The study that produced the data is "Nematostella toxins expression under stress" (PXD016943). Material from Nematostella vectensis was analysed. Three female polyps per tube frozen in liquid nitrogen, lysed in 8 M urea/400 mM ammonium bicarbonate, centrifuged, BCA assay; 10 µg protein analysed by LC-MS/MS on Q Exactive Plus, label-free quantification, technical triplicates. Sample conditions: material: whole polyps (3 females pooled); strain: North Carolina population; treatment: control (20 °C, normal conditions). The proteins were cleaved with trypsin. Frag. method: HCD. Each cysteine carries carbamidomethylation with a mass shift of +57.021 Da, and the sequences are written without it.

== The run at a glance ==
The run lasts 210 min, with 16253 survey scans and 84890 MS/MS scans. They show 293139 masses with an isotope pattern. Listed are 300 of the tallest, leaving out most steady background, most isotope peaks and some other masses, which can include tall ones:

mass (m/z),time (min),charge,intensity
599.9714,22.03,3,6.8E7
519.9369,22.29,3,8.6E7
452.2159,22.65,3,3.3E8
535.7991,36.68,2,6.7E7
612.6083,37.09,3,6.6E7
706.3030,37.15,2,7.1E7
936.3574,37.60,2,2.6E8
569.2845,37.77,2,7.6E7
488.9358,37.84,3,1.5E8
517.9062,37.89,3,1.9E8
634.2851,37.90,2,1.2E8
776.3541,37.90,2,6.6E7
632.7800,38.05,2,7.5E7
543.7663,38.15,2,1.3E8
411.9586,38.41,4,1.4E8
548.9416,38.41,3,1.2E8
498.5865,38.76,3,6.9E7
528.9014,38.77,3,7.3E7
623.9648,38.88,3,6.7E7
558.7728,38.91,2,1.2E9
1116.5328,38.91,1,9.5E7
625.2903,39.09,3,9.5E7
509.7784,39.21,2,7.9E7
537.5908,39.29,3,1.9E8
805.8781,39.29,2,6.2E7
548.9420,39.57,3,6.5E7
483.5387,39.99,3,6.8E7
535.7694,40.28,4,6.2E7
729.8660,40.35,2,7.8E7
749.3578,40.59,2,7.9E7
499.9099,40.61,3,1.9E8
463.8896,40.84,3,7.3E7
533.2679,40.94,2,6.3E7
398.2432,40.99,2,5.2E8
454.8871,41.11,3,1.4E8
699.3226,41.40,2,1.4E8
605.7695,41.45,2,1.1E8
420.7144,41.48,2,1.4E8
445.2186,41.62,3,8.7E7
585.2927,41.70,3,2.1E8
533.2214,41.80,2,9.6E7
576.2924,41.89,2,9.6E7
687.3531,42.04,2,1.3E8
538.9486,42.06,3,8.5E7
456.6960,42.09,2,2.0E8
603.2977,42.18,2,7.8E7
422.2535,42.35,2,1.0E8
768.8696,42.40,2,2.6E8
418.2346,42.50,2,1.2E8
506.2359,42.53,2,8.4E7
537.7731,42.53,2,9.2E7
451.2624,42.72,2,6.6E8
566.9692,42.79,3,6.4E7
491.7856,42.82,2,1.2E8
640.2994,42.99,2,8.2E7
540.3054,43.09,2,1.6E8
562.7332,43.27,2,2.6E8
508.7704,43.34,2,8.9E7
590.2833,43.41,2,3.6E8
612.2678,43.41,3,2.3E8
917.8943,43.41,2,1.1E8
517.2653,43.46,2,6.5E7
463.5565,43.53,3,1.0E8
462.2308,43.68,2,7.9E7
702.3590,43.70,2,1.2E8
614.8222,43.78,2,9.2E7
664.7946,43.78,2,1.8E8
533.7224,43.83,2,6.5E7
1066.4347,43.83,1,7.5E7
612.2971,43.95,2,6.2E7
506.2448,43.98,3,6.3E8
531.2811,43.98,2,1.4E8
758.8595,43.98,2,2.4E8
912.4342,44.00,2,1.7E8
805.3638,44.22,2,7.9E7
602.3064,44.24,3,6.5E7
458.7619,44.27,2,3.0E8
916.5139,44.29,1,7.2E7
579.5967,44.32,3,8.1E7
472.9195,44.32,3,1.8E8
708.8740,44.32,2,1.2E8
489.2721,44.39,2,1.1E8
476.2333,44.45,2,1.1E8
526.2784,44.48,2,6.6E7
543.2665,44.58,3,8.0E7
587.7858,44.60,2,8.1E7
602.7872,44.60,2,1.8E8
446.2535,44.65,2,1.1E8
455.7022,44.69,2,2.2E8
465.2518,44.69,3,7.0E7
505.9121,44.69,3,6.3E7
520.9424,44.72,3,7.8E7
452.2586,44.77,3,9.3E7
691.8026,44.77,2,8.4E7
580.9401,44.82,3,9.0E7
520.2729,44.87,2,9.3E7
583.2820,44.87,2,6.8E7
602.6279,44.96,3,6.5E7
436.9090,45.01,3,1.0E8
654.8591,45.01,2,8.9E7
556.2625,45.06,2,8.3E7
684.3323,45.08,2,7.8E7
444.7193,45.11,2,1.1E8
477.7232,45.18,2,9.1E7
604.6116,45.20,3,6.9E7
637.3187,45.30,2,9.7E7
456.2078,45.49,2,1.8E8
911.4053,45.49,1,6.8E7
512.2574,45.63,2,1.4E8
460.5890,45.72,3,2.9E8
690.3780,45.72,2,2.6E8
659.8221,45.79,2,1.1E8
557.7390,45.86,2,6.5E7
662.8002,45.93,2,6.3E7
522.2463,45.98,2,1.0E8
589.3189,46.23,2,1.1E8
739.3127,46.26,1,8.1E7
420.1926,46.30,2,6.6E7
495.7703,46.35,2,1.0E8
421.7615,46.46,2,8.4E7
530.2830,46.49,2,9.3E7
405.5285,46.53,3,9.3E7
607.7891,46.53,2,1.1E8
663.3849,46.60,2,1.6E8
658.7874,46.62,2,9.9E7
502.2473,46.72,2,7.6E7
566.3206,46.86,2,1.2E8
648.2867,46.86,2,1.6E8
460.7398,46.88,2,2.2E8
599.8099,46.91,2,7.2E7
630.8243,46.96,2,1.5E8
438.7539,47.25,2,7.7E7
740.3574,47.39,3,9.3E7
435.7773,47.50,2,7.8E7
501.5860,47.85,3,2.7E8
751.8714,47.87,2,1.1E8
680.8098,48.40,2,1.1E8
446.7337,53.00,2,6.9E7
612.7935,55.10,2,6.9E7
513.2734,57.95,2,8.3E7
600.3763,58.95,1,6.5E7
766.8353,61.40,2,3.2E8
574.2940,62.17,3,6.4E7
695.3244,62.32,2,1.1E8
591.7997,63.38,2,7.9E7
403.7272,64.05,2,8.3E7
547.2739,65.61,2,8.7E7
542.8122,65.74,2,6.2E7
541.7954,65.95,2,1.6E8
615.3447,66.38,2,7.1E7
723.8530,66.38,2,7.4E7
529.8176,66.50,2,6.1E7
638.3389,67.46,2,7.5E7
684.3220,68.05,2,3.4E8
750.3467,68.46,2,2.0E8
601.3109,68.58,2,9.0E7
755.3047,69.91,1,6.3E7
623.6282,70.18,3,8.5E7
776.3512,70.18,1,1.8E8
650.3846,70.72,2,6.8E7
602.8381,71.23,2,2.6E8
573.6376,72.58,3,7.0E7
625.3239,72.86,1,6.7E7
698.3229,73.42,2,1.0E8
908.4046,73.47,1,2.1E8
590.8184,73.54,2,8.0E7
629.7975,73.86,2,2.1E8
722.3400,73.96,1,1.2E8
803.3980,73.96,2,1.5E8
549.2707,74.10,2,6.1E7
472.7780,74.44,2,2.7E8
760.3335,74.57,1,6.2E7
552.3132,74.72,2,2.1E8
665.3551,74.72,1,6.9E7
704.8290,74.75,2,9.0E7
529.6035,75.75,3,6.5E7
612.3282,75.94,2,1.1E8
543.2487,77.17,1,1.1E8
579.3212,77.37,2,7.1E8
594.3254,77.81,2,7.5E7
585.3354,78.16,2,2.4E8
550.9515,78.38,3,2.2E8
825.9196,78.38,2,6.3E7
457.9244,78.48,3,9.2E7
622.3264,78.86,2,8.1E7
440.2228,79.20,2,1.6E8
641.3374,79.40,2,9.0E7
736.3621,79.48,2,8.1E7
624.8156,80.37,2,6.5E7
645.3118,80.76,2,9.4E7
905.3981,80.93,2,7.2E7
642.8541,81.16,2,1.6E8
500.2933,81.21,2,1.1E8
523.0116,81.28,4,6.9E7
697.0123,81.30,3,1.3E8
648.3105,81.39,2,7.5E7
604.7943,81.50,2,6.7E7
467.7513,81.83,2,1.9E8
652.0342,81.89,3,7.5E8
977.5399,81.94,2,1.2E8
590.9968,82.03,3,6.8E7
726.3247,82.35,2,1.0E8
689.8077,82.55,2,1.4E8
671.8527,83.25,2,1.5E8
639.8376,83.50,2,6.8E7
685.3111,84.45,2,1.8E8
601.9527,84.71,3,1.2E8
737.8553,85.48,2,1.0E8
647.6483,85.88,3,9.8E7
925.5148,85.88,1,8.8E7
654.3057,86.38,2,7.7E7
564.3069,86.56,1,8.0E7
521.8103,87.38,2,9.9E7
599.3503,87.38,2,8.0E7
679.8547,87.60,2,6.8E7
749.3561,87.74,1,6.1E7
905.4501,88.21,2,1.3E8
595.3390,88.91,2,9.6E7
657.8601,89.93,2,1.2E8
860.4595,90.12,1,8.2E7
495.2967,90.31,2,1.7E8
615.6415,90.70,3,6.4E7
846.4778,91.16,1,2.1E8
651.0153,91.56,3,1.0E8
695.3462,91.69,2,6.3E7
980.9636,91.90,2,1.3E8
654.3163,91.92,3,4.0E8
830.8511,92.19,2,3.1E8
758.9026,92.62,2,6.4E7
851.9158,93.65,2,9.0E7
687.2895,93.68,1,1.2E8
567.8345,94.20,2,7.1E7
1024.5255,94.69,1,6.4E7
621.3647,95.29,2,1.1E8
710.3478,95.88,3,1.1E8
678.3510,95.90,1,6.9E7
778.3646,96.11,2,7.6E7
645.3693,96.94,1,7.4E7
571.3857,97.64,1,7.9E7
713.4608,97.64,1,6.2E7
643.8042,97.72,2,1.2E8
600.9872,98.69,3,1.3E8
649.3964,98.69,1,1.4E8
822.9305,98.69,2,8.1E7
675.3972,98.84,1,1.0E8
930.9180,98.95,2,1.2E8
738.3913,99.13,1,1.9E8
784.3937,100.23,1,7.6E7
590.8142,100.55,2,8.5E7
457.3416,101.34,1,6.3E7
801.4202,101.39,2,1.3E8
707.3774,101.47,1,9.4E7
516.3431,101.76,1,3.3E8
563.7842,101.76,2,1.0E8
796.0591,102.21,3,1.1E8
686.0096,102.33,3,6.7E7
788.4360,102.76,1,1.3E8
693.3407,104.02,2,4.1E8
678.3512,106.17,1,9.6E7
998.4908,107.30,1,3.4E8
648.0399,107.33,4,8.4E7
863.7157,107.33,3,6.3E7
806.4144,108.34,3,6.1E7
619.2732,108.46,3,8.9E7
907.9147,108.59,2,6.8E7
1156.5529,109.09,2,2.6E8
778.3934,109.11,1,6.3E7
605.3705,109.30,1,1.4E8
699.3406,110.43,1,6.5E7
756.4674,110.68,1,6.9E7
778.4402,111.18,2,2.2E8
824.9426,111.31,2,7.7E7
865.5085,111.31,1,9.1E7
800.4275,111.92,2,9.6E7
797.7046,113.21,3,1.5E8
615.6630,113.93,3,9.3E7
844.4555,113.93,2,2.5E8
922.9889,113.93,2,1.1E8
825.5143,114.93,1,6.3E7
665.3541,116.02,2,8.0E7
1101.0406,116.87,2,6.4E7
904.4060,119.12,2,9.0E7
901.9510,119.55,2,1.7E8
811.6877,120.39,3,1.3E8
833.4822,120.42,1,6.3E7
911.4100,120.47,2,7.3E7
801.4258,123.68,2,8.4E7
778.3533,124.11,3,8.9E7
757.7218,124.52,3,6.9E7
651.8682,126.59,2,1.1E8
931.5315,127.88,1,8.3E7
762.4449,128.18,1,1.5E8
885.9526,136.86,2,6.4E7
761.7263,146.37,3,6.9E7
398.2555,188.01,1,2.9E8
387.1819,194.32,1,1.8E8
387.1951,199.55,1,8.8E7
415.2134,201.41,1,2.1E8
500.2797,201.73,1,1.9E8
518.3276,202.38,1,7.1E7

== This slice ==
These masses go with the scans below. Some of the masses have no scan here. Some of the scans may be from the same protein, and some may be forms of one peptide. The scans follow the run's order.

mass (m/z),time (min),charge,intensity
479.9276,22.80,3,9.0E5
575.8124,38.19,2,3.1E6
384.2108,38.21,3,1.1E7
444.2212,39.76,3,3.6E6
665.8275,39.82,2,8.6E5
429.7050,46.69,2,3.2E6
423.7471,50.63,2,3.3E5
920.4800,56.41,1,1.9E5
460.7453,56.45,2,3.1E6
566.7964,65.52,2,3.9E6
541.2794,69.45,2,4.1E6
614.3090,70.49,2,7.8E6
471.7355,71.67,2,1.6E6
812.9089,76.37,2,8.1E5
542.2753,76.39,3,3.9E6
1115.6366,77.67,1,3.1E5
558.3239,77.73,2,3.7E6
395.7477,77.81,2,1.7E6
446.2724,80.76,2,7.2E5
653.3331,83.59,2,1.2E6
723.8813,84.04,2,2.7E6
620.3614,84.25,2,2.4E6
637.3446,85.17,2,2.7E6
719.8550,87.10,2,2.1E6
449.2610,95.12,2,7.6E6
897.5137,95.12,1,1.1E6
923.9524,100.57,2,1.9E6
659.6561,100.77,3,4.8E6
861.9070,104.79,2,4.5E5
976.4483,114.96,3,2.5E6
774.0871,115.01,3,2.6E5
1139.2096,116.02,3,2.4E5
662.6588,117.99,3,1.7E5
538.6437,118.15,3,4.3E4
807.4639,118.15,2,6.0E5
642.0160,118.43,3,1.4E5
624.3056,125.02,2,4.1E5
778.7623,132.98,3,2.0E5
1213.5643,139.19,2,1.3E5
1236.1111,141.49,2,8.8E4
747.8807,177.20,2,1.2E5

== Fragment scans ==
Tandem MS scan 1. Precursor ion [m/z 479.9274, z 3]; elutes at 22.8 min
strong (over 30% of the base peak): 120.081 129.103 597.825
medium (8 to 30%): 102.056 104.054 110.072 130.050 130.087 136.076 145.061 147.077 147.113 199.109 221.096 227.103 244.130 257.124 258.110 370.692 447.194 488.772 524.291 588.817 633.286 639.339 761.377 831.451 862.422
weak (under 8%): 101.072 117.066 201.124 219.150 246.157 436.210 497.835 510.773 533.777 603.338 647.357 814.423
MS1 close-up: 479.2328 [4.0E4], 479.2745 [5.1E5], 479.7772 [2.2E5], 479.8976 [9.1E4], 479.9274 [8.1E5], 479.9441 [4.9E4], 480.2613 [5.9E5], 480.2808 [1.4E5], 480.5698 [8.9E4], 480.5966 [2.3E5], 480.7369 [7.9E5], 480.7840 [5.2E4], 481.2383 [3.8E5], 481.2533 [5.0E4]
Interpreted peaks: 147.113 (y1 +K) | 488.772 (y9^2+) | 524.291 (y10^2+ +A) | 597.825 (y11^2+ +F) | 647.357 (y12^2+ +V) | 145.061 (b2 +SG) | 244.130 (b3 +V) | 129.103 (y1-H2O) | 130.087 (y1-NH3) | 588.817 (y11-H2O^2+) | 117.066 (a2) | 110.072 (Imm-H) | 120.081 (Imm-F)
Sequence: SGVFAPRPSTGPHK 0.90

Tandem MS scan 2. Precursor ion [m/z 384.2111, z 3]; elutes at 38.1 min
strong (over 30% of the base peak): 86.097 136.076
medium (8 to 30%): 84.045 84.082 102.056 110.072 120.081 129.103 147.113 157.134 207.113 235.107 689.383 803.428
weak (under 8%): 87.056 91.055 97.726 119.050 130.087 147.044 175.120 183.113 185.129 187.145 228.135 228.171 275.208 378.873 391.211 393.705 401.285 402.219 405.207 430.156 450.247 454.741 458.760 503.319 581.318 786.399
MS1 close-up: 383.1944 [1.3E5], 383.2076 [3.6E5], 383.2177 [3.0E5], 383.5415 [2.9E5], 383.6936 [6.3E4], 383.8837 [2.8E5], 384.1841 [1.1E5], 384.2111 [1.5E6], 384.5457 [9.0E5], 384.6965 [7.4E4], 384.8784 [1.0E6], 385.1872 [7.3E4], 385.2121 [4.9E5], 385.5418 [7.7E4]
Interpreted peaks: 147.113 (y1 +K) | 275.208 (y2 +K) | 503.319 (y4 +EV) | 689.383 (y6 +GE) | 803.428 (y7 +N) | 402.219 (y7^2+) | 458.760 (y8^2+ +L) | 235.107 (b2 +YA) | 129.103 (y1-H2O) | 130.087 (y1-NH3) | 786.399 (y7-NH3) | 393.705 (y7-NH3^2+) | 450.247 (y8-NH3^2+) | 207.113 (a2) | 157.134 (internal AL-CO) | 185.129 (internal AL) | 228.135 (internal LN) | 228.171 (internal VK) | 430.156 (internal NGEE) | 84.045 (Imm-E-H2O) | 84.082 (Imm-K-NH3) | 86.097 (Imm-L/I) | 87.056 (Imm-N) | 102.056 (Imm-E) | 136.076 (Imm-Y)
Sequence: YALNGEEVKK 0.99

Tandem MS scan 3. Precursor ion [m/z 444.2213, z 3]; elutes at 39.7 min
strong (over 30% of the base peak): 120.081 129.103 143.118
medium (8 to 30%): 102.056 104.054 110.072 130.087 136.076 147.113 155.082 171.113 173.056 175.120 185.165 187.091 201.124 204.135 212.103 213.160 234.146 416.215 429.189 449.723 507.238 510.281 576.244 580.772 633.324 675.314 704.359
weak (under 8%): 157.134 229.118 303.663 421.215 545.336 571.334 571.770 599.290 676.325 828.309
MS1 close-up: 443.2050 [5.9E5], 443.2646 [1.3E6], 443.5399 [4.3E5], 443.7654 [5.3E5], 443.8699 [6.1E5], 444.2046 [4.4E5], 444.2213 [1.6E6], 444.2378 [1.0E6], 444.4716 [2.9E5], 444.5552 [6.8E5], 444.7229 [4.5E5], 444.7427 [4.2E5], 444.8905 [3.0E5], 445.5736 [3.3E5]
Interpreted peaks: 147.113 (y1 +K) | 234.146 (y2 +S) | 633.324 (y6) | 704.359 (y7 +A) | 421.215 (y8^2+ +H) | 449.723 (y9^2+ +G) | 507.238 (y10^2+ +D) | 580.772 (y11^2+ +F) | 171.113 (b2 +AV) | 129.103 (y1-H2O) | 130.087 (y1-NH3) | 571.770 (y11-H2O^2+) | 143.118 (a2) | 173.056 (internal DG) | 102.056 (Imm-E) | 110.072 (Imm-H) | 120.081 (Imm-F)
Sequence: AVFDGHAGENVSK 0.99

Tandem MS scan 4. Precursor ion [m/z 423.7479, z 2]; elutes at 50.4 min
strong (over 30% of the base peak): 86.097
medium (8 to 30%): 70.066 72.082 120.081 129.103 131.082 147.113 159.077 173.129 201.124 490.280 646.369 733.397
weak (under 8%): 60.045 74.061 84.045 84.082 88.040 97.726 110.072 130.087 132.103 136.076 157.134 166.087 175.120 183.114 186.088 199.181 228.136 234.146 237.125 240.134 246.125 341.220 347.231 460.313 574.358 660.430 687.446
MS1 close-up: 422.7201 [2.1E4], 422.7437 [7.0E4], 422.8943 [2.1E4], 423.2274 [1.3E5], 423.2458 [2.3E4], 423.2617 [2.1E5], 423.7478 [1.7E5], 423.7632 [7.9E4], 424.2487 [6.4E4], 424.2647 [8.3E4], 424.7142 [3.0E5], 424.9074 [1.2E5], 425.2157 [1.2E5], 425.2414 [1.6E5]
Interpreted peaks: 175.120 (y1 +R) | 490.280 (y4 +FAP) | 646.369 (y6 +GV) | 733.397 (y7 +S) | 201.124 (b2 +LS) | 183.114 (b2-H2O) | 240.134 (b3-H2O) | 173.129 (a2) | 60.045 (Imm-S) | 70.066 (Imm-P) | 72.082 (Imm-V) | 86.097 (Imm-L/I) | 120.081 (Imm-F)
Sequence: LSGVFAPR 0.95

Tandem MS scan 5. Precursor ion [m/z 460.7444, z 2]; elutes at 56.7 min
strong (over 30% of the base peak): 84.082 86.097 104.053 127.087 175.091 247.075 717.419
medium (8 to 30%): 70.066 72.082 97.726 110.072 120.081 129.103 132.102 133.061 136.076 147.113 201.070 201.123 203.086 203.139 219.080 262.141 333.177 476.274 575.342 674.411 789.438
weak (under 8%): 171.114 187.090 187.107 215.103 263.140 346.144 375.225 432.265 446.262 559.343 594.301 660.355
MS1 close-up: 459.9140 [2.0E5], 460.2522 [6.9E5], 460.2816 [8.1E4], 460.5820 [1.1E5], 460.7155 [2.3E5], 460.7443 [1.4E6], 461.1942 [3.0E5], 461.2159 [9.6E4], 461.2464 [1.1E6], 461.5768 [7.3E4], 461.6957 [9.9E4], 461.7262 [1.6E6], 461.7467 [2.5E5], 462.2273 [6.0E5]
Interpreted peaks: 147.113 (y1 +K) | 262.141 (y2 +D) | 375.225 (y3 +I) | 476.274 (y4 +T) | 575.342 (y5 +V) | 674.411 (y6 +V) | 789.438 (y7 +D) | 247.075 (b2 +MD) | 346.144 (b3 +V) | 129.103 (y1-H2O) | 219.080 (a2) | 187.107 (internal DV-CO) | 201.123 (internal VT) | 215.103 (internal DV) | 72.082 (Imm-V) | 84.082 (Imm-K-NH3) | 86.097 (Imm-L/I) | 104.053 (Imm-M)
Sequence: MDVVTIDK 0.99

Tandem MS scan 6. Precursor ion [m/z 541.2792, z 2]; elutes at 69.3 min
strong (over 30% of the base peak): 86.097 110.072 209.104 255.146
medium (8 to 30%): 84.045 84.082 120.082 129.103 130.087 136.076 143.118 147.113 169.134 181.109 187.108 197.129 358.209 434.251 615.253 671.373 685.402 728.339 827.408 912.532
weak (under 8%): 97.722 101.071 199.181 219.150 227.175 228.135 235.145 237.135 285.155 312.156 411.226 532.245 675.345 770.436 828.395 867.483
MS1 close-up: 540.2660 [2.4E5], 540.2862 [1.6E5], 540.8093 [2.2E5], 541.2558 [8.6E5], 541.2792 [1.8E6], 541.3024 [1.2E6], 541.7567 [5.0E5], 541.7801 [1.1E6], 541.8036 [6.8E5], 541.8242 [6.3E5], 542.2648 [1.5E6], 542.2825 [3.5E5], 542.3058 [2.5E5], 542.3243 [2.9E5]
Interpreted peaks: 255.146 (y2 +HV) | 209.104 (b2 +HA) | 615.253 (b6) | 728.339 (b7 +I) | 827.408 (b8 +V) | 237.135 (y2-H2O) | 181.109 (a2) | 86.097 (Imm-L/I) | 110.072 (Imm-H) | 120.082 (Imm-F)
Sequence: HAGSFDIVHV 0.65

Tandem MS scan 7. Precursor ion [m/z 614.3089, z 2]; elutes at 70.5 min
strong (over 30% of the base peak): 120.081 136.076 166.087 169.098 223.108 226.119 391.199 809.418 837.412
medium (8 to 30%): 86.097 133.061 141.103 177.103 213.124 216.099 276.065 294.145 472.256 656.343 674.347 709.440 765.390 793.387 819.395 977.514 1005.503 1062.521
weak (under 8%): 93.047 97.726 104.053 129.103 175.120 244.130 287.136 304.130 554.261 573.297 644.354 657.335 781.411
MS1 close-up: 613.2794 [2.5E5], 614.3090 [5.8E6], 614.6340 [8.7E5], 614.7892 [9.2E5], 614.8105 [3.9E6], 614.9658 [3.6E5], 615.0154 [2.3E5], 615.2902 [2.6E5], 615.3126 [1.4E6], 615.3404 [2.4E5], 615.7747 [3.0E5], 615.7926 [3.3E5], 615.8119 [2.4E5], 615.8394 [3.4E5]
Interpreted peaks: 166.087 (y1 +F) | 223.108 (y2 +G) | 294.145 (y3 +A) | 391.199 (y4 +P) | 554.261 (y5 +Y) | 472.256 (b4) | 573.297 (b5 +T) | 674.347 (b6 +T) | 837.412 (b7 +Y) | 1005.503 (b9 +PA) | 1062.521 (b10 +G) | 656.343 (b6-H2O) | 819.395 (b7-H2O) | 809.418 (a7) | 977.514 (a9) | 141.103 (internal PA-CO) | 169.098 (internal PA) | 226.119 (internal PAG) | 120.081 (Imm-F) | 136.076 (Imm-Y)
Sequence: VRTDTTYPAGF 0.99

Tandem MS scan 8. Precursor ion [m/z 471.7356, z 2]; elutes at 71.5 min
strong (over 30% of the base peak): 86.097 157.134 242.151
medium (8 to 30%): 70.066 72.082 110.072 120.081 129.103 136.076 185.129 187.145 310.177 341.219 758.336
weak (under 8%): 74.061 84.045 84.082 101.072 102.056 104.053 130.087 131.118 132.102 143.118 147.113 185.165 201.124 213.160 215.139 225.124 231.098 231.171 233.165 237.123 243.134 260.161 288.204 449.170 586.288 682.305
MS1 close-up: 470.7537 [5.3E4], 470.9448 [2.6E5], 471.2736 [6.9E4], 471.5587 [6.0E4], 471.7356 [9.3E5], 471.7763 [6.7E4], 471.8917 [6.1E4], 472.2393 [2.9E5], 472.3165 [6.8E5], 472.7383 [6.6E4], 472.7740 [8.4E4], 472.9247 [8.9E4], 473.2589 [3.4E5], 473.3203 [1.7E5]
Interpreted peaks: 147.113 (y1 +K) | 310.177 (y2 +Y) | 586.288 (y4 +FE) | 758.336 (y6 +GD) | 185.129 (b2 +AL) | 242.151 (b3 +G) | 129.103 (y1-H2O) | 130.087 (y1-NH3) | 157.134 (a2) | 449.170 (internal GDFE) | 84.045 (Imm-E-H2O) | 84.082 (Imm-K-NH3) | 86.097 (Imm-L/I) | 102.056 (Imm-E) | 120.081 (Imm-F) | 136.076 (Imm-Y)
Sequence: ALGDFEYK 0.99

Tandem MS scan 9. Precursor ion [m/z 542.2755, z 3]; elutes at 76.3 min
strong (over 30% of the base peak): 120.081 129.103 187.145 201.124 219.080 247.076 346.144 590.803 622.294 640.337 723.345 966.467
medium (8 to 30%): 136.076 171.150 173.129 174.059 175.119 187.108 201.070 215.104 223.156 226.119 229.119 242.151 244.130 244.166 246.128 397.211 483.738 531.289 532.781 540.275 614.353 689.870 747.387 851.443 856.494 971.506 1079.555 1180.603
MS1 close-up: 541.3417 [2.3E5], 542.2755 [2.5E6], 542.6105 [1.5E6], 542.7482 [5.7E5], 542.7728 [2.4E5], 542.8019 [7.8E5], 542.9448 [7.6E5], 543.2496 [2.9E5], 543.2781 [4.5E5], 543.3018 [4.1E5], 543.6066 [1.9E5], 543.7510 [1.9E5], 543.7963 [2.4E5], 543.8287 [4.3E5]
Compared with scan 5, this peptide measures about 704.33 Da heavier. Shared peaks include scan 5's b2 and b3. Moved by the same mass: that scan's y1 to 851.443 (y7 here), y2 to 966.467 (y8 here), y3 to 1079.555 (y9 here), y4 to 1180.603 (y10 here).
Interpreted peaks: 175.119 (y1 +R) | 622.294 (y5) | 723.345 (y6 +T) | 851.443 (y7 +K) | 966.467 (y8 +D) | 483.738 (y8^2+) | 1079.555 (y9 +I) | 540.275 (y9^2+) | 1180.603 (y10 +T) | 590.803 (y10^2+) | 640.337 (y11^2+ +V) | 689.870 (y12^2+ +V) | 747.387 (y13^2+ +D) | 247.076 (b2 +MD) | 346.144 (b3 +V) | 219.080 (a2) | 173.129 (internal VT-CO) | 187.108 (internal DV-CO) | 201.124 (internal VT) | 215.104 (internal DV) | 229.119 (internal ID) | 244.130 (internal DK) | 120.081 (Imm-F)
Sequence: MDVVTIDKTGENFR 0.99

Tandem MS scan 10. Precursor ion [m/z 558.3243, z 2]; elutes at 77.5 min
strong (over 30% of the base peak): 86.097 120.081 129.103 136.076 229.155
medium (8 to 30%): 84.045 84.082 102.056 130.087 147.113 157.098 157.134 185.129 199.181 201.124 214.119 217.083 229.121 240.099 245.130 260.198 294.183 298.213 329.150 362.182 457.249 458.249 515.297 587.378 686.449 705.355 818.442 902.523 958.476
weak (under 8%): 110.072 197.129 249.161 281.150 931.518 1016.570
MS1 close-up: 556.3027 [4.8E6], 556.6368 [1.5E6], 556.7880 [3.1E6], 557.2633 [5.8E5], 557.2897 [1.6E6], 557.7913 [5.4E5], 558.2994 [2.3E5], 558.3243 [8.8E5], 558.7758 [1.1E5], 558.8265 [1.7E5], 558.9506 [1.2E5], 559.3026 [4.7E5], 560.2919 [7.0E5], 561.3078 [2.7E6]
Interpreted peaks: 147.113 (y1 +K) | 260.198 (y2 +I) | 587.378 (y5 +VID) | 686.449 (y6 +V) | 902.523 (y8 +DT) | 1016.570 (y9 +N) | 214.119 (b2 +VN) | 329.150 (b3 +D) | 129.103 (y1-H2O) | 130.087 (y1-NH3) | 84.082 (Imm-K-NH3) | 86.097 (Imm-L/I)
Sequence: VNDTVVIDIK 0.99

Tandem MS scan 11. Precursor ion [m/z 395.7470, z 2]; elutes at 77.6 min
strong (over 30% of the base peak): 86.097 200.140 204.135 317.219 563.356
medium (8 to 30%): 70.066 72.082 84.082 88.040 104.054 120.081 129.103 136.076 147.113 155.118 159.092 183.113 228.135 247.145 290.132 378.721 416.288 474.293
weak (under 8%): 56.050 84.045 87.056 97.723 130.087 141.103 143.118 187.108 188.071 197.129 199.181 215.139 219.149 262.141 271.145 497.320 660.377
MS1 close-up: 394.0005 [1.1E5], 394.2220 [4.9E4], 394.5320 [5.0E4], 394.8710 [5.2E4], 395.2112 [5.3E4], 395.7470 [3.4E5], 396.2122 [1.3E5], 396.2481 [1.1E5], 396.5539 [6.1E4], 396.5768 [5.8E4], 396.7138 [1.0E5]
Interpreted peaks: 147.113 (y1 +K) | 204.135 (y2 +G) | 317.219 (y3 +I) | 416.288 (y4 +V) | 563.356 (y5 +F) | 228.135 (b2 +NI) | 129.103 (y1-H2O) | 130.087 (y1-NH3) | 187.108 (y2-NH3) | 87.056 (a1) | 200.140 (a2) | 219.149 (internal FV-CO) | 247.145 (internal FV) | 72.082 (Imm-V) | 84.082 (Imm-K-NH3) | 86.097 (Imm-L/I) | 120.081 (Imm-F)
Sequence: NIFVIGK 0.99

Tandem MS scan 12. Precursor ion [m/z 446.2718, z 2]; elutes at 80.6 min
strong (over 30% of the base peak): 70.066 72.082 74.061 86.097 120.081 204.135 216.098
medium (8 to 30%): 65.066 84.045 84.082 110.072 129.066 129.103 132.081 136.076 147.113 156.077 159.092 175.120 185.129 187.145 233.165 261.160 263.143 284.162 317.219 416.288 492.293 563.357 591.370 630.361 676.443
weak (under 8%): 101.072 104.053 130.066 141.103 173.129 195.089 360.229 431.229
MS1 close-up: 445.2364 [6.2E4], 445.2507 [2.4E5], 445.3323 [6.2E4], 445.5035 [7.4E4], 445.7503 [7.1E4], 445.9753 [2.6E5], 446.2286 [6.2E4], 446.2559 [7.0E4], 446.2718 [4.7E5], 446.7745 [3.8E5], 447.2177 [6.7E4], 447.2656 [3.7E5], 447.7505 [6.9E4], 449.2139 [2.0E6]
Against scan 11, the neutral mass is about 101.05 Da heavier. The peaks in common include scan 11's y1, y2, y3, y4 and y5.
Interpreted peaks: 147.113 (y1 +K) | 204.135 (y2 +G) | 317.219 (y3 +I) | 416.288 (y4 +V) | 563.357 (y5 +F) | 676.443 (y6 +I) | 216.098 (b2 +TN) | 129.103 (y1-H2O) | 74.061 (a1) | 233.165 (internal IF-CO) | 261.160 (internal IF) | 360.229 (internal IFV) | 72.082 (Imm-V) | 84.082 (Imm-K-NH3) | 86.097 (Imm-L/I) | 120.081 (Imm-F)
Sequence: TNIFVIGK 0.99

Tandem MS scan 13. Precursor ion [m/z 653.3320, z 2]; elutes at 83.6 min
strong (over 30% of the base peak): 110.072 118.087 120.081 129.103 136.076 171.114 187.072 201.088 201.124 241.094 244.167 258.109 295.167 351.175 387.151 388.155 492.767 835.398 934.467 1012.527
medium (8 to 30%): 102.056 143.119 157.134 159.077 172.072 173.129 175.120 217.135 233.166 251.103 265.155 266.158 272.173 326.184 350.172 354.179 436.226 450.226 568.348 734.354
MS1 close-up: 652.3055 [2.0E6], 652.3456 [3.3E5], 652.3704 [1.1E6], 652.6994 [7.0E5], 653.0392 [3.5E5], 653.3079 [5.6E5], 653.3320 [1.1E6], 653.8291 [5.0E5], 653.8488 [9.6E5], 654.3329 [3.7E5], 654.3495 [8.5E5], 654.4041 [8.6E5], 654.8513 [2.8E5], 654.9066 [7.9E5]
Interpreted peaks: 175.120 (y1 +R) | 734.354 (y6) | 835.398 (y7 +T) | 934.467 (y8 +V) | 172.072 (b2 +GN) | 241.094 (b3-H2O) | 354.179 (b4-H2O) | 102.056 (Imm-E)
Sequence: GNSIVTMEALDR 0.90

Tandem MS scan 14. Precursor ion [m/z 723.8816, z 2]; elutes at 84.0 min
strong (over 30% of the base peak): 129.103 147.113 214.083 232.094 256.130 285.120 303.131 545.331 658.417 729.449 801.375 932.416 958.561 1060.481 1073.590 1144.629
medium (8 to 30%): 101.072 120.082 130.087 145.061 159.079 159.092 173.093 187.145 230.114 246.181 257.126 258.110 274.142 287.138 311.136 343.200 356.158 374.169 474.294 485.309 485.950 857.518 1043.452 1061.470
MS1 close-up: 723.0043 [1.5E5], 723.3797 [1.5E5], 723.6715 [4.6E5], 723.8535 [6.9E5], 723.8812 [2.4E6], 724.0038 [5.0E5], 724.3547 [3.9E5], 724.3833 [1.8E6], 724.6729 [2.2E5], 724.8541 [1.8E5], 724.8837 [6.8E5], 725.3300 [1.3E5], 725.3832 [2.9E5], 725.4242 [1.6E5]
Interpreted peaks: 147.113 (y1 +K) | 246.181 (y2 +V) | 474.294 (y4 +DI) | 545.331 (y5 +A) | 658.417 (y6 +I) | 729.449 (y7 +A) | 857.518 (y8 +Q) | 958.561 (y9 +T) | 1073.590 (y10 +D) | 1144.629 (y11 +A) | 145.061 (b2 +SG) | 232.094 (b3 +S) | 303.131 (b4 +A) | 374.169 (b5 +A) | 129.103 (y1-H2O) | 130.087 (y1-NH3) | 214.083 (b3-H2O) | 285.120 (b4-H2O) | 356.158 (b5-H2O) | 159.079 (internal SA) | 230.114 (internal TQ) | 258.110 (internal AAD) | 287.138 (internal GSAA) | 101.072 (Imm-Q)
Sequence: SGSAADTQAIADIVK 0.99

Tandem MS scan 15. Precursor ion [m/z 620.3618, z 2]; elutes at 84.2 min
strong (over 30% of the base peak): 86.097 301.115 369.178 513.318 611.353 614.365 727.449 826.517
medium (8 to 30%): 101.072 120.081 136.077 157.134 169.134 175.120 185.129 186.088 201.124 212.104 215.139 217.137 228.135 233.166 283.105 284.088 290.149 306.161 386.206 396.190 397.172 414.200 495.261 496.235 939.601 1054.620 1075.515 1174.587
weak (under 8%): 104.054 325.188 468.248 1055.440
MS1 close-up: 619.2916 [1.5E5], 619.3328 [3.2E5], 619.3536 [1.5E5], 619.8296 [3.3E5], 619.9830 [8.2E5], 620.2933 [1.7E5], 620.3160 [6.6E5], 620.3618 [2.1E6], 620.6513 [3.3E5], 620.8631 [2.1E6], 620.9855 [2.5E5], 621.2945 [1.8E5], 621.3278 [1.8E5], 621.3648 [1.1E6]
Interpreted peaks: 175.120 (y1 +R) | 513.318 (y4 +PLQ) | 614.365 (y5 +T) | 727.449 (y6 +L) | 826.517 (y7 +V) | 939.601 (y8 +I) | 1054.620 (y9 +D) | 186.088 (b2 +QG) | 301.115 (b3 +D) | 414.200 (b4 +I) | 283.105 (b3-H2O) | 284.088 (b3-NH3) | 396.190 (b4-H2O) | 397.172 (b4-NH3) | 495.261 (b5-H2O) | 101.072 (a1) | 386.206 (a4) | 611.353 (precursor-H2O^2+) | 215.139 (internal LT) | 86.097 (Imm-L/I)
Sequence: QGDIVLTPLQR 0.99

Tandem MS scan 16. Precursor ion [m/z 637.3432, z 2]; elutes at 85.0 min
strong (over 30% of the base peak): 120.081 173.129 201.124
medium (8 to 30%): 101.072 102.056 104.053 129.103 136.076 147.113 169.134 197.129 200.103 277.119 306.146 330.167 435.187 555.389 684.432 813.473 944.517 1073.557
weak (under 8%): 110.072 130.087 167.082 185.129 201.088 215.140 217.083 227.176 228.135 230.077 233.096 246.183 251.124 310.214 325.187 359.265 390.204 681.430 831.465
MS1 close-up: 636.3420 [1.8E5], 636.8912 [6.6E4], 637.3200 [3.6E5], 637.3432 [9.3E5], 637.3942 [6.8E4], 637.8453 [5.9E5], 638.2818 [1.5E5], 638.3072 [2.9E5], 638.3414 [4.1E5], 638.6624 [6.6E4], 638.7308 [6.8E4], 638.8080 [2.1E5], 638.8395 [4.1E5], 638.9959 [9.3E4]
Interpreted peaks: 147.113 (y1 +K) | 246.183 (y2 +V) | 359.265 (y3 +L) | 555.389 (y5 +PV) | 684.432 (y6 +E) | 813.473 (y7 +E) | 944.517 (y8 +M) | 1073.557 (y9 +E) | 201.124 (b2 +SI) | 330.167 (b3 +E) | 129.103 (y1-H2O) | 130.087 (y1-NH3) | 173.129 (a2) | 169.134 (internal PV-CO) | 197.129 (internal PV) | 310.214 (internal PVL) | 102.056 (Imm-E) | 104.053 (Imm-M)
Sequence: SIEMEEPVLVK 0.99

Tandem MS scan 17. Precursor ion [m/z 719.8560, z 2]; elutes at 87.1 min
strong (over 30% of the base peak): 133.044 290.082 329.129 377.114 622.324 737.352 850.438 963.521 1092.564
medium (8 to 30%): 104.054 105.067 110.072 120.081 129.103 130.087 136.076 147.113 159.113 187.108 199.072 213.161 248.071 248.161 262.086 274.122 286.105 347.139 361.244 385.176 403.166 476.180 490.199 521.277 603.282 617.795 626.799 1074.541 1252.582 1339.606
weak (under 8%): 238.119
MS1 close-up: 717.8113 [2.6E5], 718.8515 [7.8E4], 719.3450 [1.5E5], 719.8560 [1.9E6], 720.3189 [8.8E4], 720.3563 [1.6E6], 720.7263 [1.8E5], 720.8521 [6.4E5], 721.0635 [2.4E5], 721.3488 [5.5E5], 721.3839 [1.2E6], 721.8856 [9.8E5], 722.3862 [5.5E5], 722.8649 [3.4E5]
Interpreted peaks: 147.113 (y1 +K) | 248.161 (y2 +T) | 361.244 (y3 +L) | 521.277 (y4 +C) | 622.324 (y5 +T) | 737.352 (y6 +D) | 850.438 (y7 +L) | 963.521 (y8 +L) | 1092.564 (y9 +E) | 626.799 (y10^2+ +C) | 187.108 (b2 +VS) | 347.139 (b3 +C) | 476.180 (b4 +E) | 129.103 (y1-H2O) | 130.087 (y1-NH3) | 617.795 (y10-H2O^2+) | 329.129 (b3-H2O) | 159.113 (a2) | 248.071 (internal SC) | 262.086 (internal TC) | 274.122 (internal CL) | 290.082 (internal CE) | 377.114 (internal SCE) | 403.166 (internal CEL) | 490.199 (internal SCEL) | 133.044 (Imm-C(cam))
Sequence: VSCELLDTCLTK 0.99

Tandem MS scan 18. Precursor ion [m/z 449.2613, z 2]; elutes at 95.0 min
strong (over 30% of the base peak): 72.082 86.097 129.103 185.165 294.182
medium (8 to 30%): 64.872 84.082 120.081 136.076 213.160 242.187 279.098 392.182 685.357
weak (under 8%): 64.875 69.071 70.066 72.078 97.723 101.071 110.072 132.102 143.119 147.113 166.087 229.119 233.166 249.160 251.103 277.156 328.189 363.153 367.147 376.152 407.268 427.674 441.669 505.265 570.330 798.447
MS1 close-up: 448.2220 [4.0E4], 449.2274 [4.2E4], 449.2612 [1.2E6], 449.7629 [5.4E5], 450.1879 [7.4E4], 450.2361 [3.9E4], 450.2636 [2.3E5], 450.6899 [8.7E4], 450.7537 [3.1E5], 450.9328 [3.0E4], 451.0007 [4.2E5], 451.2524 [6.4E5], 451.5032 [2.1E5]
Interpreted peaks: 166.087 (y1 +F) | 294.182 (y2 +K) | 407.268 (y3 +I) | 570.330 (y4 +Y) | 685.357 (y5 +D) | 798.447 (y6 +I) | 213.160 (b2 +VI) | 328.189 (b3 +D) | 277.156 (y2-NH3) | 185.165 (a2) | 229.119 (internal ID) | 242.187 (internal IK) | 251.103 (internal DY-CO) | 279.098 (internal DY) | 392.182 (internal IDY) | 505.265 (internal IDYI) | 72.082 (Imm-V) | 84.082 (Imm-K-NH3) | 86.097 (Imm-L/I) | 120.081 (Imm-F) | 136.076 (Imm-Y)
Sequence: VIDYIKF 0.99

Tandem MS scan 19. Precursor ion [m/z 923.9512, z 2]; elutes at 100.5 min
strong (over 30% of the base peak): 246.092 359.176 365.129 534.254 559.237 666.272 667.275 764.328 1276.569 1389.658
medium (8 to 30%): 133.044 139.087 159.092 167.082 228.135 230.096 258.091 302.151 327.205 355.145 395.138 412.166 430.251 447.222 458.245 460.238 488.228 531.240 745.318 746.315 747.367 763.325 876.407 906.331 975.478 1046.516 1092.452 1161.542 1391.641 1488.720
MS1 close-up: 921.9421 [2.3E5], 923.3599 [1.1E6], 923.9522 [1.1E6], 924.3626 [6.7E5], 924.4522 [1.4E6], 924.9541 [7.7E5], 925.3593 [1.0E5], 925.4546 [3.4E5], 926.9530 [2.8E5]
Interpreted peaks: 447.222 (y4) | 534.254 (y5 +S) | 747.367 (y7 +NV) | 876.407 (y8 +E) | 975.478 (y9 +V) | 1046.516 (y10 +A) | 1161.542 (y11 +D) | 1276.569 (y12 +D) | 1389.658 (y13 +L) | 1488.720 (y14 +V) | 246.092 (b2 +MN) | 359.176 (b3 +L) | 458.245 (b4 +V) | 430.251 (a4) | 228.135 (internal NL) | 327.205 (internal NLV)
Sequence: MNLVLDDAVENVSGNEK 0.99

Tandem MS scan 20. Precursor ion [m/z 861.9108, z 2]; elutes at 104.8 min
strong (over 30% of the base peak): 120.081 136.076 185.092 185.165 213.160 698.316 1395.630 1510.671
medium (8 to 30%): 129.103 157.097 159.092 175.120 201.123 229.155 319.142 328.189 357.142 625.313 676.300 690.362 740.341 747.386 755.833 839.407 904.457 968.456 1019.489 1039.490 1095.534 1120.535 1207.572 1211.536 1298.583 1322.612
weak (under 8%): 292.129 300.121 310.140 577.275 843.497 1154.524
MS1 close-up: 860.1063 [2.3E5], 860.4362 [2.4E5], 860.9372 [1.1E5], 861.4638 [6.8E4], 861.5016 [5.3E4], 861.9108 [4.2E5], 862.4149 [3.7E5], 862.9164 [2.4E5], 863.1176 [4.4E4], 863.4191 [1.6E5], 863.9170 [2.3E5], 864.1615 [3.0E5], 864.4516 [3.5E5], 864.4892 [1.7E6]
Interpreted peaks: 175.120 (y1 +R) | 625.313 (y5) | 740.341 (y6 +D) | 839.407 (y7 +V) | 968.456 (y8 +E) | 1039.490 (y9 +A) | 1154.524 (y10 +D) | 1211.536 (y11 +G) | 1298.583 (y12 +S) | 1395.630 (y13 +P) | 698.316 (y13^2+) | 1510.671 (y14 +D) | 755.833 (y14^2+) | 213.160 (b2 +LV) | 328.189 (b3 +D) | 185.165 (a2) | 157.097 (internal PS-CO) | 185.092 (internal PS) | 300.121 (internal DPS) | 357.142 (internal DPSG) | 120.081 (Imm-F)
Sequence: LVDPSGDAEVDAMFTR 0.99

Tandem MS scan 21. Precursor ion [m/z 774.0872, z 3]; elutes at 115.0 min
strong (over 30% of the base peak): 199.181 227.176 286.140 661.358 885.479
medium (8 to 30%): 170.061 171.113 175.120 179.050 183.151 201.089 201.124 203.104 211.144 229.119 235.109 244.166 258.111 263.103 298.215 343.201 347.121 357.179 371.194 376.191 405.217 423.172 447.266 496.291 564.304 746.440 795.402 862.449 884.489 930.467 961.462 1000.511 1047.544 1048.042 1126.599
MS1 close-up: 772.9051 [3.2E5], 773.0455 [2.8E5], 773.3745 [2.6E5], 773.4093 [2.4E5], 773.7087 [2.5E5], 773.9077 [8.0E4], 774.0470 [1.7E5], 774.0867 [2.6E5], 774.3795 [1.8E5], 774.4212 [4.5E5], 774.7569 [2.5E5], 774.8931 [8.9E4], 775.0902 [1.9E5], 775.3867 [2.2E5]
Interpreted peaks: 862.449 (y15^2+) | 1047.544 (y19^2+) | 227.176 (b2 +LI) | 298.215 (b3 +A) | 199.181 (a2) | 258.111 (internal AEG) | 357.179 (internal EVQ) | 371.194 (internal IAEG) | 1048.042 (y19^2+ isotope)
Sequence: LIAEGIVTSAEVQEEIAKYEK 0.60

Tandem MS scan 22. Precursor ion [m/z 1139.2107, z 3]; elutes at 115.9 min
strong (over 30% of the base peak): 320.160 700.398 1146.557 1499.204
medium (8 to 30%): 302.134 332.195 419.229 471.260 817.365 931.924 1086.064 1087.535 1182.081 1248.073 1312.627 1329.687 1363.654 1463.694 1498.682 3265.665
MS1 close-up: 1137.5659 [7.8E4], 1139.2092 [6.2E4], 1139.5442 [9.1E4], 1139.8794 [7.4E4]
Interpreted peaks: 332.195 (y3 +NAK) | 1146.557 (y20^2+) | 1182.081 (y21^2+ +A) | 1498.682 (y27^2+) | 320.160 (b3 +TAF) | 419.229 (b4 +V)
Sequence: TAFVANSTEMAPVYDDEGVDEETKQLLENAK selected as M+1 0.55

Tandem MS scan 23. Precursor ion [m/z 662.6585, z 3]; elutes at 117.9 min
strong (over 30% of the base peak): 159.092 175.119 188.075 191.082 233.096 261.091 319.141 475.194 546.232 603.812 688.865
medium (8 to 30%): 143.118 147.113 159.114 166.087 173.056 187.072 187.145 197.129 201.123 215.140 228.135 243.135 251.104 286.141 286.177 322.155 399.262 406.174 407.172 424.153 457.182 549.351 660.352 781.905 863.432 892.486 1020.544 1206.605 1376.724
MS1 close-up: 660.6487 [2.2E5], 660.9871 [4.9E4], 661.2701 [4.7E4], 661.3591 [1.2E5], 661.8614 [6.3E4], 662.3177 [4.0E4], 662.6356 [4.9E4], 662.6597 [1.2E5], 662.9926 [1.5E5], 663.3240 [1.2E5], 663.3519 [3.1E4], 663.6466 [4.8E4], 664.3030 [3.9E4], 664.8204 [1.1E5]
Interpreted peaks: 175.119 (y1 +R) | 549.351 (y4 +KVF) | 892.486 (y7 +DLD) | 1020.544 (y8 +Q) | 1206.605 (y10 +GE) | 603.812 (y10^2+) | 660.352 (y11^2+ +L) | 1376.724 (y12 +G) | 688.865 (y12^2+) | 781.905 (y13^2+ +W) | 863.432 (y14^2+ +Y) | 261.091 (b2 +ME) | 424.153 (b3 +Y) | 233.096 (a2) | 187.072 (internal GE) | 228.135 (internal GLG) | 407.172 (internal YWG) | 159.092 (Imm-W)
Sequence: MEYWGLGEQDLDKVFR 0.99

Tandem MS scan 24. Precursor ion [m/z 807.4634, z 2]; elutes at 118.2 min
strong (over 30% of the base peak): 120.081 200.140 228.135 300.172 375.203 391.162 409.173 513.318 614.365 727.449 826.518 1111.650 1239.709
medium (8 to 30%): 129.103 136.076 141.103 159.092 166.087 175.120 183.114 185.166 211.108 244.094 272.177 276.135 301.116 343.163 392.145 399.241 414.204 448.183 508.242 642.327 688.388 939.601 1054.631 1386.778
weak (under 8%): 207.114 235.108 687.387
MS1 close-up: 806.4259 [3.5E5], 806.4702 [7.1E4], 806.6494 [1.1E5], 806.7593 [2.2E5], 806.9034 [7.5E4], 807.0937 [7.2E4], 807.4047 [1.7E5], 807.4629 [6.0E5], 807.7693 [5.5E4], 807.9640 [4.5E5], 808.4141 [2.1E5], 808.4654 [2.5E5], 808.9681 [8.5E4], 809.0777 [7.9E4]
Compared with scan 15, the neutral mass is about 374.20 Da heavier. Shared peaks include scan 15's y1, y4, y5, y6, y7, y8 and y9.
Interpreted peaks: 175.120 (y1 +R) | 513.318 (y4 +PLQ) | 614.365 (y5 +T) | 727.449 (y6 +L) | 826.518 (y7 +V) | 939.601 (y8 +I) | 1054.631 (y9 +D) | 1111.650 (y10 +G) | 1239.709 (y11 +Q) | 1386.778 (y12 +F) | 228.135 (b2 +NL) | 375.203 (b3 +F) | 211.108 (b2-NH3) | 200.140 (a2) | 276.135 (internal FQ) | 301.116 (internal QGD) | 448.183 (internal FQGD) | 120.081 (Imm-F)
Sequence: NLFQGDIVLTPLQR 0.99

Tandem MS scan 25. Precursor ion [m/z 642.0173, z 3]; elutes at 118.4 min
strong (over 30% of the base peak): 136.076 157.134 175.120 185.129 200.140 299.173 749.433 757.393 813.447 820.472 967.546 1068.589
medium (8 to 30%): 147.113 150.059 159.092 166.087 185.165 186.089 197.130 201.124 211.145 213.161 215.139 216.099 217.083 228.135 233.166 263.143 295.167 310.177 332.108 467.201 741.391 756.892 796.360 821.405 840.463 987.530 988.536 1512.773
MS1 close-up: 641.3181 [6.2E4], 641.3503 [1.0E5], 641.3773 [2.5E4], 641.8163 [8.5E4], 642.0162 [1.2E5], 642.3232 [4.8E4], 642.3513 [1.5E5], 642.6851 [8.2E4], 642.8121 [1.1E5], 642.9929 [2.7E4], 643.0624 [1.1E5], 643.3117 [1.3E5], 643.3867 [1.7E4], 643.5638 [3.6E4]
Interpreted peaks: 175.120 (y1 +R) | 749.433 (y6) | 820.472 (y7 +A) | 967.546 (y8 +F) | 1068.589 (y9 +T) | 1512.773 (y13) | 756.892 (y13^2+) | 185.129 (b2 +LA) | 299.173 (b3 +N) | 200.140 (y3-NH3^2+) | 157.134 (a2) | 332.108 (internal SED) | 757.393 (y13^2+ isotope)
Sequence: LANISEDLTFAGEFIKR 0.99

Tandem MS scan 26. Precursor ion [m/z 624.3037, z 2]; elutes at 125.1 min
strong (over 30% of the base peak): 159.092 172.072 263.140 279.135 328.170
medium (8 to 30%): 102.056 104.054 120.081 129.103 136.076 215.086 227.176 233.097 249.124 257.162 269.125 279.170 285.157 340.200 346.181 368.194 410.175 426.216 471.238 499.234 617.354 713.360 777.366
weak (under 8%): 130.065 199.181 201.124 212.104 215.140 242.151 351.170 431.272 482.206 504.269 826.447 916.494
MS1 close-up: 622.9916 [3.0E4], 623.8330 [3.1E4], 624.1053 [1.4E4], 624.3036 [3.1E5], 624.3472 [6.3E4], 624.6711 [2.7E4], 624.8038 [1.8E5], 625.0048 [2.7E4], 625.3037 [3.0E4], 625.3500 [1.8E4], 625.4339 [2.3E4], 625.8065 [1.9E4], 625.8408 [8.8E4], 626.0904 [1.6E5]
Interpreted peaks: 279.135 (y2 +PY) | 410.175 (y3 +M) | 777.366 (y7) | 172.072 (b2 +GN) | 285.157 (b3 +L) | 471.238 (b4 +W) | 257.162 (a3) | 212.104 (internal PN) | 269.125 (internal PNG) | 328.170 (internal VMP) | 368.194 (internal PNGV) | 499.234 (internal PNGVM) | 104.054 (Imm-M) | 136.076 (Imm-Y) | 159.092 (Imm-W)
Sequence: GNLWPNGVMPY 0.99

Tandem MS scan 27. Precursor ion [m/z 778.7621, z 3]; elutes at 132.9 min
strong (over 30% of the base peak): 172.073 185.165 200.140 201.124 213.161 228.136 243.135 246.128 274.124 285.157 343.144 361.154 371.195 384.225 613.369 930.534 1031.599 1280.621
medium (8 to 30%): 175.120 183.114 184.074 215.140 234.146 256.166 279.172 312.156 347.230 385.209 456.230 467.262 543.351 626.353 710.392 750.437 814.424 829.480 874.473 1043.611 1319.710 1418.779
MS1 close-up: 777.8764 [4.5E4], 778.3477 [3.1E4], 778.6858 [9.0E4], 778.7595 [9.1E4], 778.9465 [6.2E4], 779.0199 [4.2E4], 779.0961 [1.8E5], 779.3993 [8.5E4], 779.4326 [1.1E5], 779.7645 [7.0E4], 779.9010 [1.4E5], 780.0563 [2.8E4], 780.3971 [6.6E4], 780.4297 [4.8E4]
Interpreted peaks: 175.120 (y1 +R) | 613.369 (y5) | 1031.599 (y9) | 1319.710 (y12 +SNS) | 1418.779 (y13 +V) | 874.473 (y16^2+ +ESI) | 274.124 (b2 +CL) | 361.154 (b3 +S) | 343.144 (b3-H2O) | 456.230 (b4-H2O) | 246.128 (a2)
Sequence: CLSILESIVSNSPALHPLVER 0.90

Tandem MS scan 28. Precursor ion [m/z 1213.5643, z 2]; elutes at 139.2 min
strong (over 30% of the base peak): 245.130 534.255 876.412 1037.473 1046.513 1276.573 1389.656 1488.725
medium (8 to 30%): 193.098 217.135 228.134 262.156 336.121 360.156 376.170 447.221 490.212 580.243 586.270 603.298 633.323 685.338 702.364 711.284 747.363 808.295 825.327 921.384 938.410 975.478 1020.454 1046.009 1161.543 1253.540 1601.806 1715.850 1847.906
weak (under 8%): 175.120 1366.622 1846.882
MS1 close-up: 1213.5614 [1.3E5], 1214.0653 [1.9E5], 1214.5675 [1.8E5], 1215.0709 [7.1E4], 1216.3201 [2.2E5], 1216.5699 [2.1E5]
Against scan 19, this peptide measures about 579.23 Da heavier. Shared peaks include scan 19's y7, y8, y9, y10, y11, y12, y13 and y14. Moved by the same mass: that scan's b2 to 825.327 (b7 here), b3 to 938.410 (b8 here), b4 to 1037.473 (b9 here).
Interpreted peaks: 447.221 (y4) | 534.255 (y5 +S) | 633.323 (y6 +V) | 747.363 (y7 +N) | 876.412 (y8 +E) | 975.478 (y9 +V) | 1046.513 (y10 +A) | 1161.543 (y11 +D) | 1276.573 (y12 +D) | 1389.656 (y13 +L) | 1488.725 (y14 +V) | 1601.806 (y15 +L) | 1715.850 (y16 +N) | 1846.882 (y17 +M) | 1046.009 (y19^2+ +PF) | 336.121 (b3 +GYD) | 580.243 (b5 +PF) | 711.284 (b6 +M) | 825.327 (b7 +N) | 938.410 (b8 +L) | 1037.473 (b9 +V) | 808.295 (b7-NH3) | 921.384 (b8-NH3) | 1020.454 (b9-NH3) | 193.098 (a2) | 217.135 (internal PF-CO) | 228.134 (internal NL) | 245.130 (internal PF) | 360.156 (internal DPF) | 376.170 (internal PFM) | 490.212 (internal PFMN) | 603.298 (internal PFMNL) | 702.364 (internal PFMNLV)
Sequence: GYDPFMNLVLDDAVENVSGNEK 0.90

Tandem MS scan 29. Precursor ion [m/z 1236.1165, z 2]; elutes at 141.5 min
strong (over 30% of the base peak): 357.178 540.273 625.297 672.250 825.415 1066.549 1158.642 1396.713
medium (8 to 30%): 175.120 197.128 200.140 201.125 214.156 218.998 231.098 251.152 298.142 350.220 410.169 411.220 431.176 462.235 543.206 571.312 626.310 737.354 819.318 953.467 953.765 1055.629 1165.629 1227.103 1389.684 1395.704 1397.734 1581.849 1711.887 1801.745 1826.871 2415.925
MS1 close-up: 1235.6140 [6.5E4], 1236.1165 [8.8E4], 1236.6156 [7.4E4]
Interpreted peaks: 175.120 (y1 +R) | 462.235 (y4 +SAE) | 625.297 (y5 +Y) | 825.415 (y7 +SI) | 953.467 (y8 +Q) | 1066.549 (y9 +L) | 1165.629 (y10 +V) | 357.178 (b3 +QLD) | 540.273 (b5-NH3) | 214.156 (a2) | 201.125 (internal VT) | 231.098 (internal TE)
Sequence: QLDVTSDESVTEVLQSIYSAER selected as M+2 0.90

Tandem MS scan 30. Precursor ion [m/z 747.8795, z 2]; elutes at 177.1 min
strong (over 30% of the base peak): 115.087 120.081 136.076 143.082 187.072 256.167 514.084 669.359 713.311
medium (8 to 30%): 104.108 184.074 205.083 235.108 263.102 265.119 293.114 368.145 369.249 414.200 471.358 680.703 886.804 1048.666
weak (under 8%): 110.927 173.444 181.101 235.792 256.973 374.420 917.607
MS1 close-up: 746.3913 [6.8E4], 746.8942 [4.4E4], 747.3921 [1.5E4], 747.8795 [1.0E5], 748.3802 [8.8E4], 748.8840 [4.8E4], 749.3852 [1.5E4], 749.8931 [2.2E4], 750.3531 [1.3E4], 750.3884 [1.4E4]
Interpreted peaks: 205.083 (y2 +EG) | 368.145 (y3 +Y) | 713.311 (y6 +PTF) | 143.082 (b1 +(+43.01)-V) | 256.167 (b2 +I) | 369.249 (b3 +L) | 669.359 (b6 +GNE) | 187.072 (y2-H2O) | 115.087 (a1) | 265.119 (internal YE-CO) | 293.114 (internal YE) | 414.200 (internal LGNE) | 120.081 (Imm-F) | 136.076 (Imm-Y)
Sequence: (+43.01)-VILGNELPTFYEG 0.90

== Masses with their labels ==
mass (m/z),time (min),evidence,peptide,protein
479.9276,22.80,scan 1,SGVFAPRPSTGPHK,40S ribosomal protein S4 (A7SRV8)
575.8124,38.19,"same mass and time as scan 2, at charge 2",YALNGEEVKK,40S ribosomal protein S4 (A7SRV8)
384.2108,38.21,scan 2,YALNGEEVKK,40S ribosomal protein S4 (A7SRV8)
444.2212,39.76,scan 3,AVFDGHAGENVSK,PPM-type phosphatase domain-containing protein (A7SJS2)
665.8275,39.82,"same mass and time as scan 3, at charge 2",AVFDGHAGENVSK,PPM-type phosphatase domain-containing protein (A7SJS2)
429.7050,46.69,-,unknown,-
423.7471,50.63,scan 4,LSGVFAPR,40S ribosomal protein S4 (A7SRV8)
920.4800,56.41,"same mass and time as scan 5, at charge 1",MDVVTIDK,40S ribosomal protein S4 (A7SRV8)
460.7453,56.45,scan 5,MDVVTIDK,40S ribosomal protein S4 (A7SRV8)
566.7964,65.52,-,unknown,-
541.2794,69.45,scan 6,HAGSFDIVHV (uncertain),"40S ribosomal protein S4 (A7SRV8), if the peptide is right"
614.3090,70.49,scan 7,VRTDTTYPAGF,40S ribosomal protein S4 (A7SRV8)
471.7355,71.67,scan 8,ALGDFEYK,PPM-type phosphatase domain-containing protein (A7SJS2)
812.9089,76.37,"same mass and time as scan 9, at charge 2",MDVVTIDKTGENFR,40S ribosomal protein S4 (A7SRV8)
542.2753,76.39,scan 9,MDVVTIDKTGENFR,40S ribosomal protein S4 (A7SRV8)
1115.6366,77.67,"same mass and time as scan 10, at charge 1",VNDTVVIDIK,40S ribosomal protein S4 (A7SRV8)
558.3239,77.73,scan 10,VNDTVVIDIK,40S ribosomal protein S4 (A7SRV8)
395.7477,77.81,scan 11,NIFVIGK,40S ribosomal protein S4 (A7SRV8)
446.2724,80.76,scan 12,TNIFVIGK,40S ribosomal protein S4 (A7SRV8)
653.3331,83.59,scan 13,GNSIVTMEALDR,Small nuclear ribonucleoprotein G (A7RII4)
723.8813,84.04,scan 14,SGSAADTQAIADIVK,Proteasome subunit beta (A7S1L2)
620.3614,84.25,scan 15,QGDIVLTPLQR,Peptidase M12A domain-containing protein (A7S7E7)
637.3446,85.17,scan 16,SIEMEEPVLVK,Proteasome subunit beta (A7S1L2)
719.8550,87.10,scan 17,VSCELLDTCLTK,PPM-type phosphatase domain-containing protein (A7SJS2)
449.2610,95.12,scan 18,VIDYIKF,40S ribosomal protein S4 (A7SRV8)
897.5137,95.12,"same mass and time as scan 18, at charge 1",VIDYIKF,40S ribosomal protein S4 (A7SRV8)
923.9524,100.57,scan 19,MNLVLDDAVENVSGNEK,Small nuclear ribonucleoprotein G (A7RII4)
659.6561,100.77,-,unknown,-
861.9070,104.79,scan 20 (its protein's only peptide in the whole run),LVDPSGDAEVDAMFTR,Retinol dehydrogenase 8-like (A7RSA6) (rests on one peptide)
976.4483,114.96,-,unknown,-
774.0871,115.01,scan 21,LIAEGIVTSAEVQEEIAKYEK (uncertain),"2-oxoglutarate dehydrogenase complex component E1 (A7SGK7), if the peptide is right"
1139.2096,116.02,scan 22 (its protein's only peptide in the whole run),TAFVANSTEMAPVYDDEGVDEETKQLLENAK selected as M+1 (uncertain),"Retinol dehydrogenase 8-like (A7RSA6), if the peptide is right (rests on one peptide)"
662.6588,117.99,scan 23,MEYWGLGEQDLDKVFR,2-oxoglutarate dehydrogenase complex component E1 (A7SGK7)
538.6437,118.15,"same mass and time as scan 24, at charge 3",NLFQGDIVLTPLQR,Peptidase M12A domain-containing protein (A7S7E7)
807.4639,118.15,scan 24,NLFQGDIVLTPLQR,Peptidase M12A domain-containing protein (A7S7E7)
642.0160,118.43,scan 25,LANISEDLTFAGEFIKR,ELMO domain-containing protein (A7SLG8)
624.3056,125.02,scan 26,GNLWPNGVMPY,Peptidase M12A domain-containing protein (A7S7E7)
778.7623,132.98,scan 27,CLSILESIVSNSPALHPLVER,ELMO domain-containing protein (A7SLG8)
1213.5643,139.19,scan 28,GYDPFMNLVLDDAVENVSGNEK,Small nuclear ribonucleoprotein G (A7RII4)
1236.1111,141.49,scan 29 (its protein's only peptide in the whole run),QLDVTSDESVTEVLQSIYSAER selected as M+2,Retinol dehydrogenase 8-like (A7RSA6) (rests on one peptide)
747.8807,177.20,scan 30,(+43.01)-VILGNELPTFYEG,Proteasome subunit beta (A7S1L2)

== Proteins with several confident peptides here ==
- Scans 1, 2, 4, 5, 7, 9, 10, 11, 12 and 18: 10 peptides of 40S ribosomal protein S4 (NEMVEDRAFT_v1g173646, A7SRV8). These scans cover residues 23-37, 54-63, 76-100, 156-165, 169-175 and 223-230 of its 263 residues. Scan 6 may belong here too.
- Scans 3, 8 and 17: 3 peptides of PPM-type phosphatase domain-containing protein (NEMVEDRAFT_v1g213347, A7SJS2). These scans cover residues 57-69, 200-207 and 270-281 of its 358 residues.
- Scans 13, 19 and 28: 3 peptides of Small nuclear ribonucleoprotein G (NEMVEDRAFT_v1g238540, A7RII4). These scans cover residues 33-54 and 64-75 of its 77 residues.
- Scans 14, 16 and 30: 3 peptides of Proteasome subunit beta (NEMVEDRAFT_v1g101124, A7S1L2). These scans cover residues 43-57, 64-74 and 185-197 of its 197 residues.
- Scans 15, 24 and 26: 3 peptides of Peptidase M12A domain-containing protein (NEMVEDRAFT_v1g207958, A7S7E7). These scans cover residues 27-40 and 59-69 of its 244 residues.
- Scans 20 and 29: 2 peptides of Retinol dehydrogenase 8-like (NEMVEDRAFT_v1g91483, A7RSA6). These scans cover residues 63-84 and 270-285 of its 288 residues. Scan 22 may belong here too.
- Scans 25 and 27: 2 peptides of ELMO domain-containing protein (NEMVEDRAFT_v1g171873, A7SLG8). These scans cover residues 104-120 and 187-207 of its 712 residues.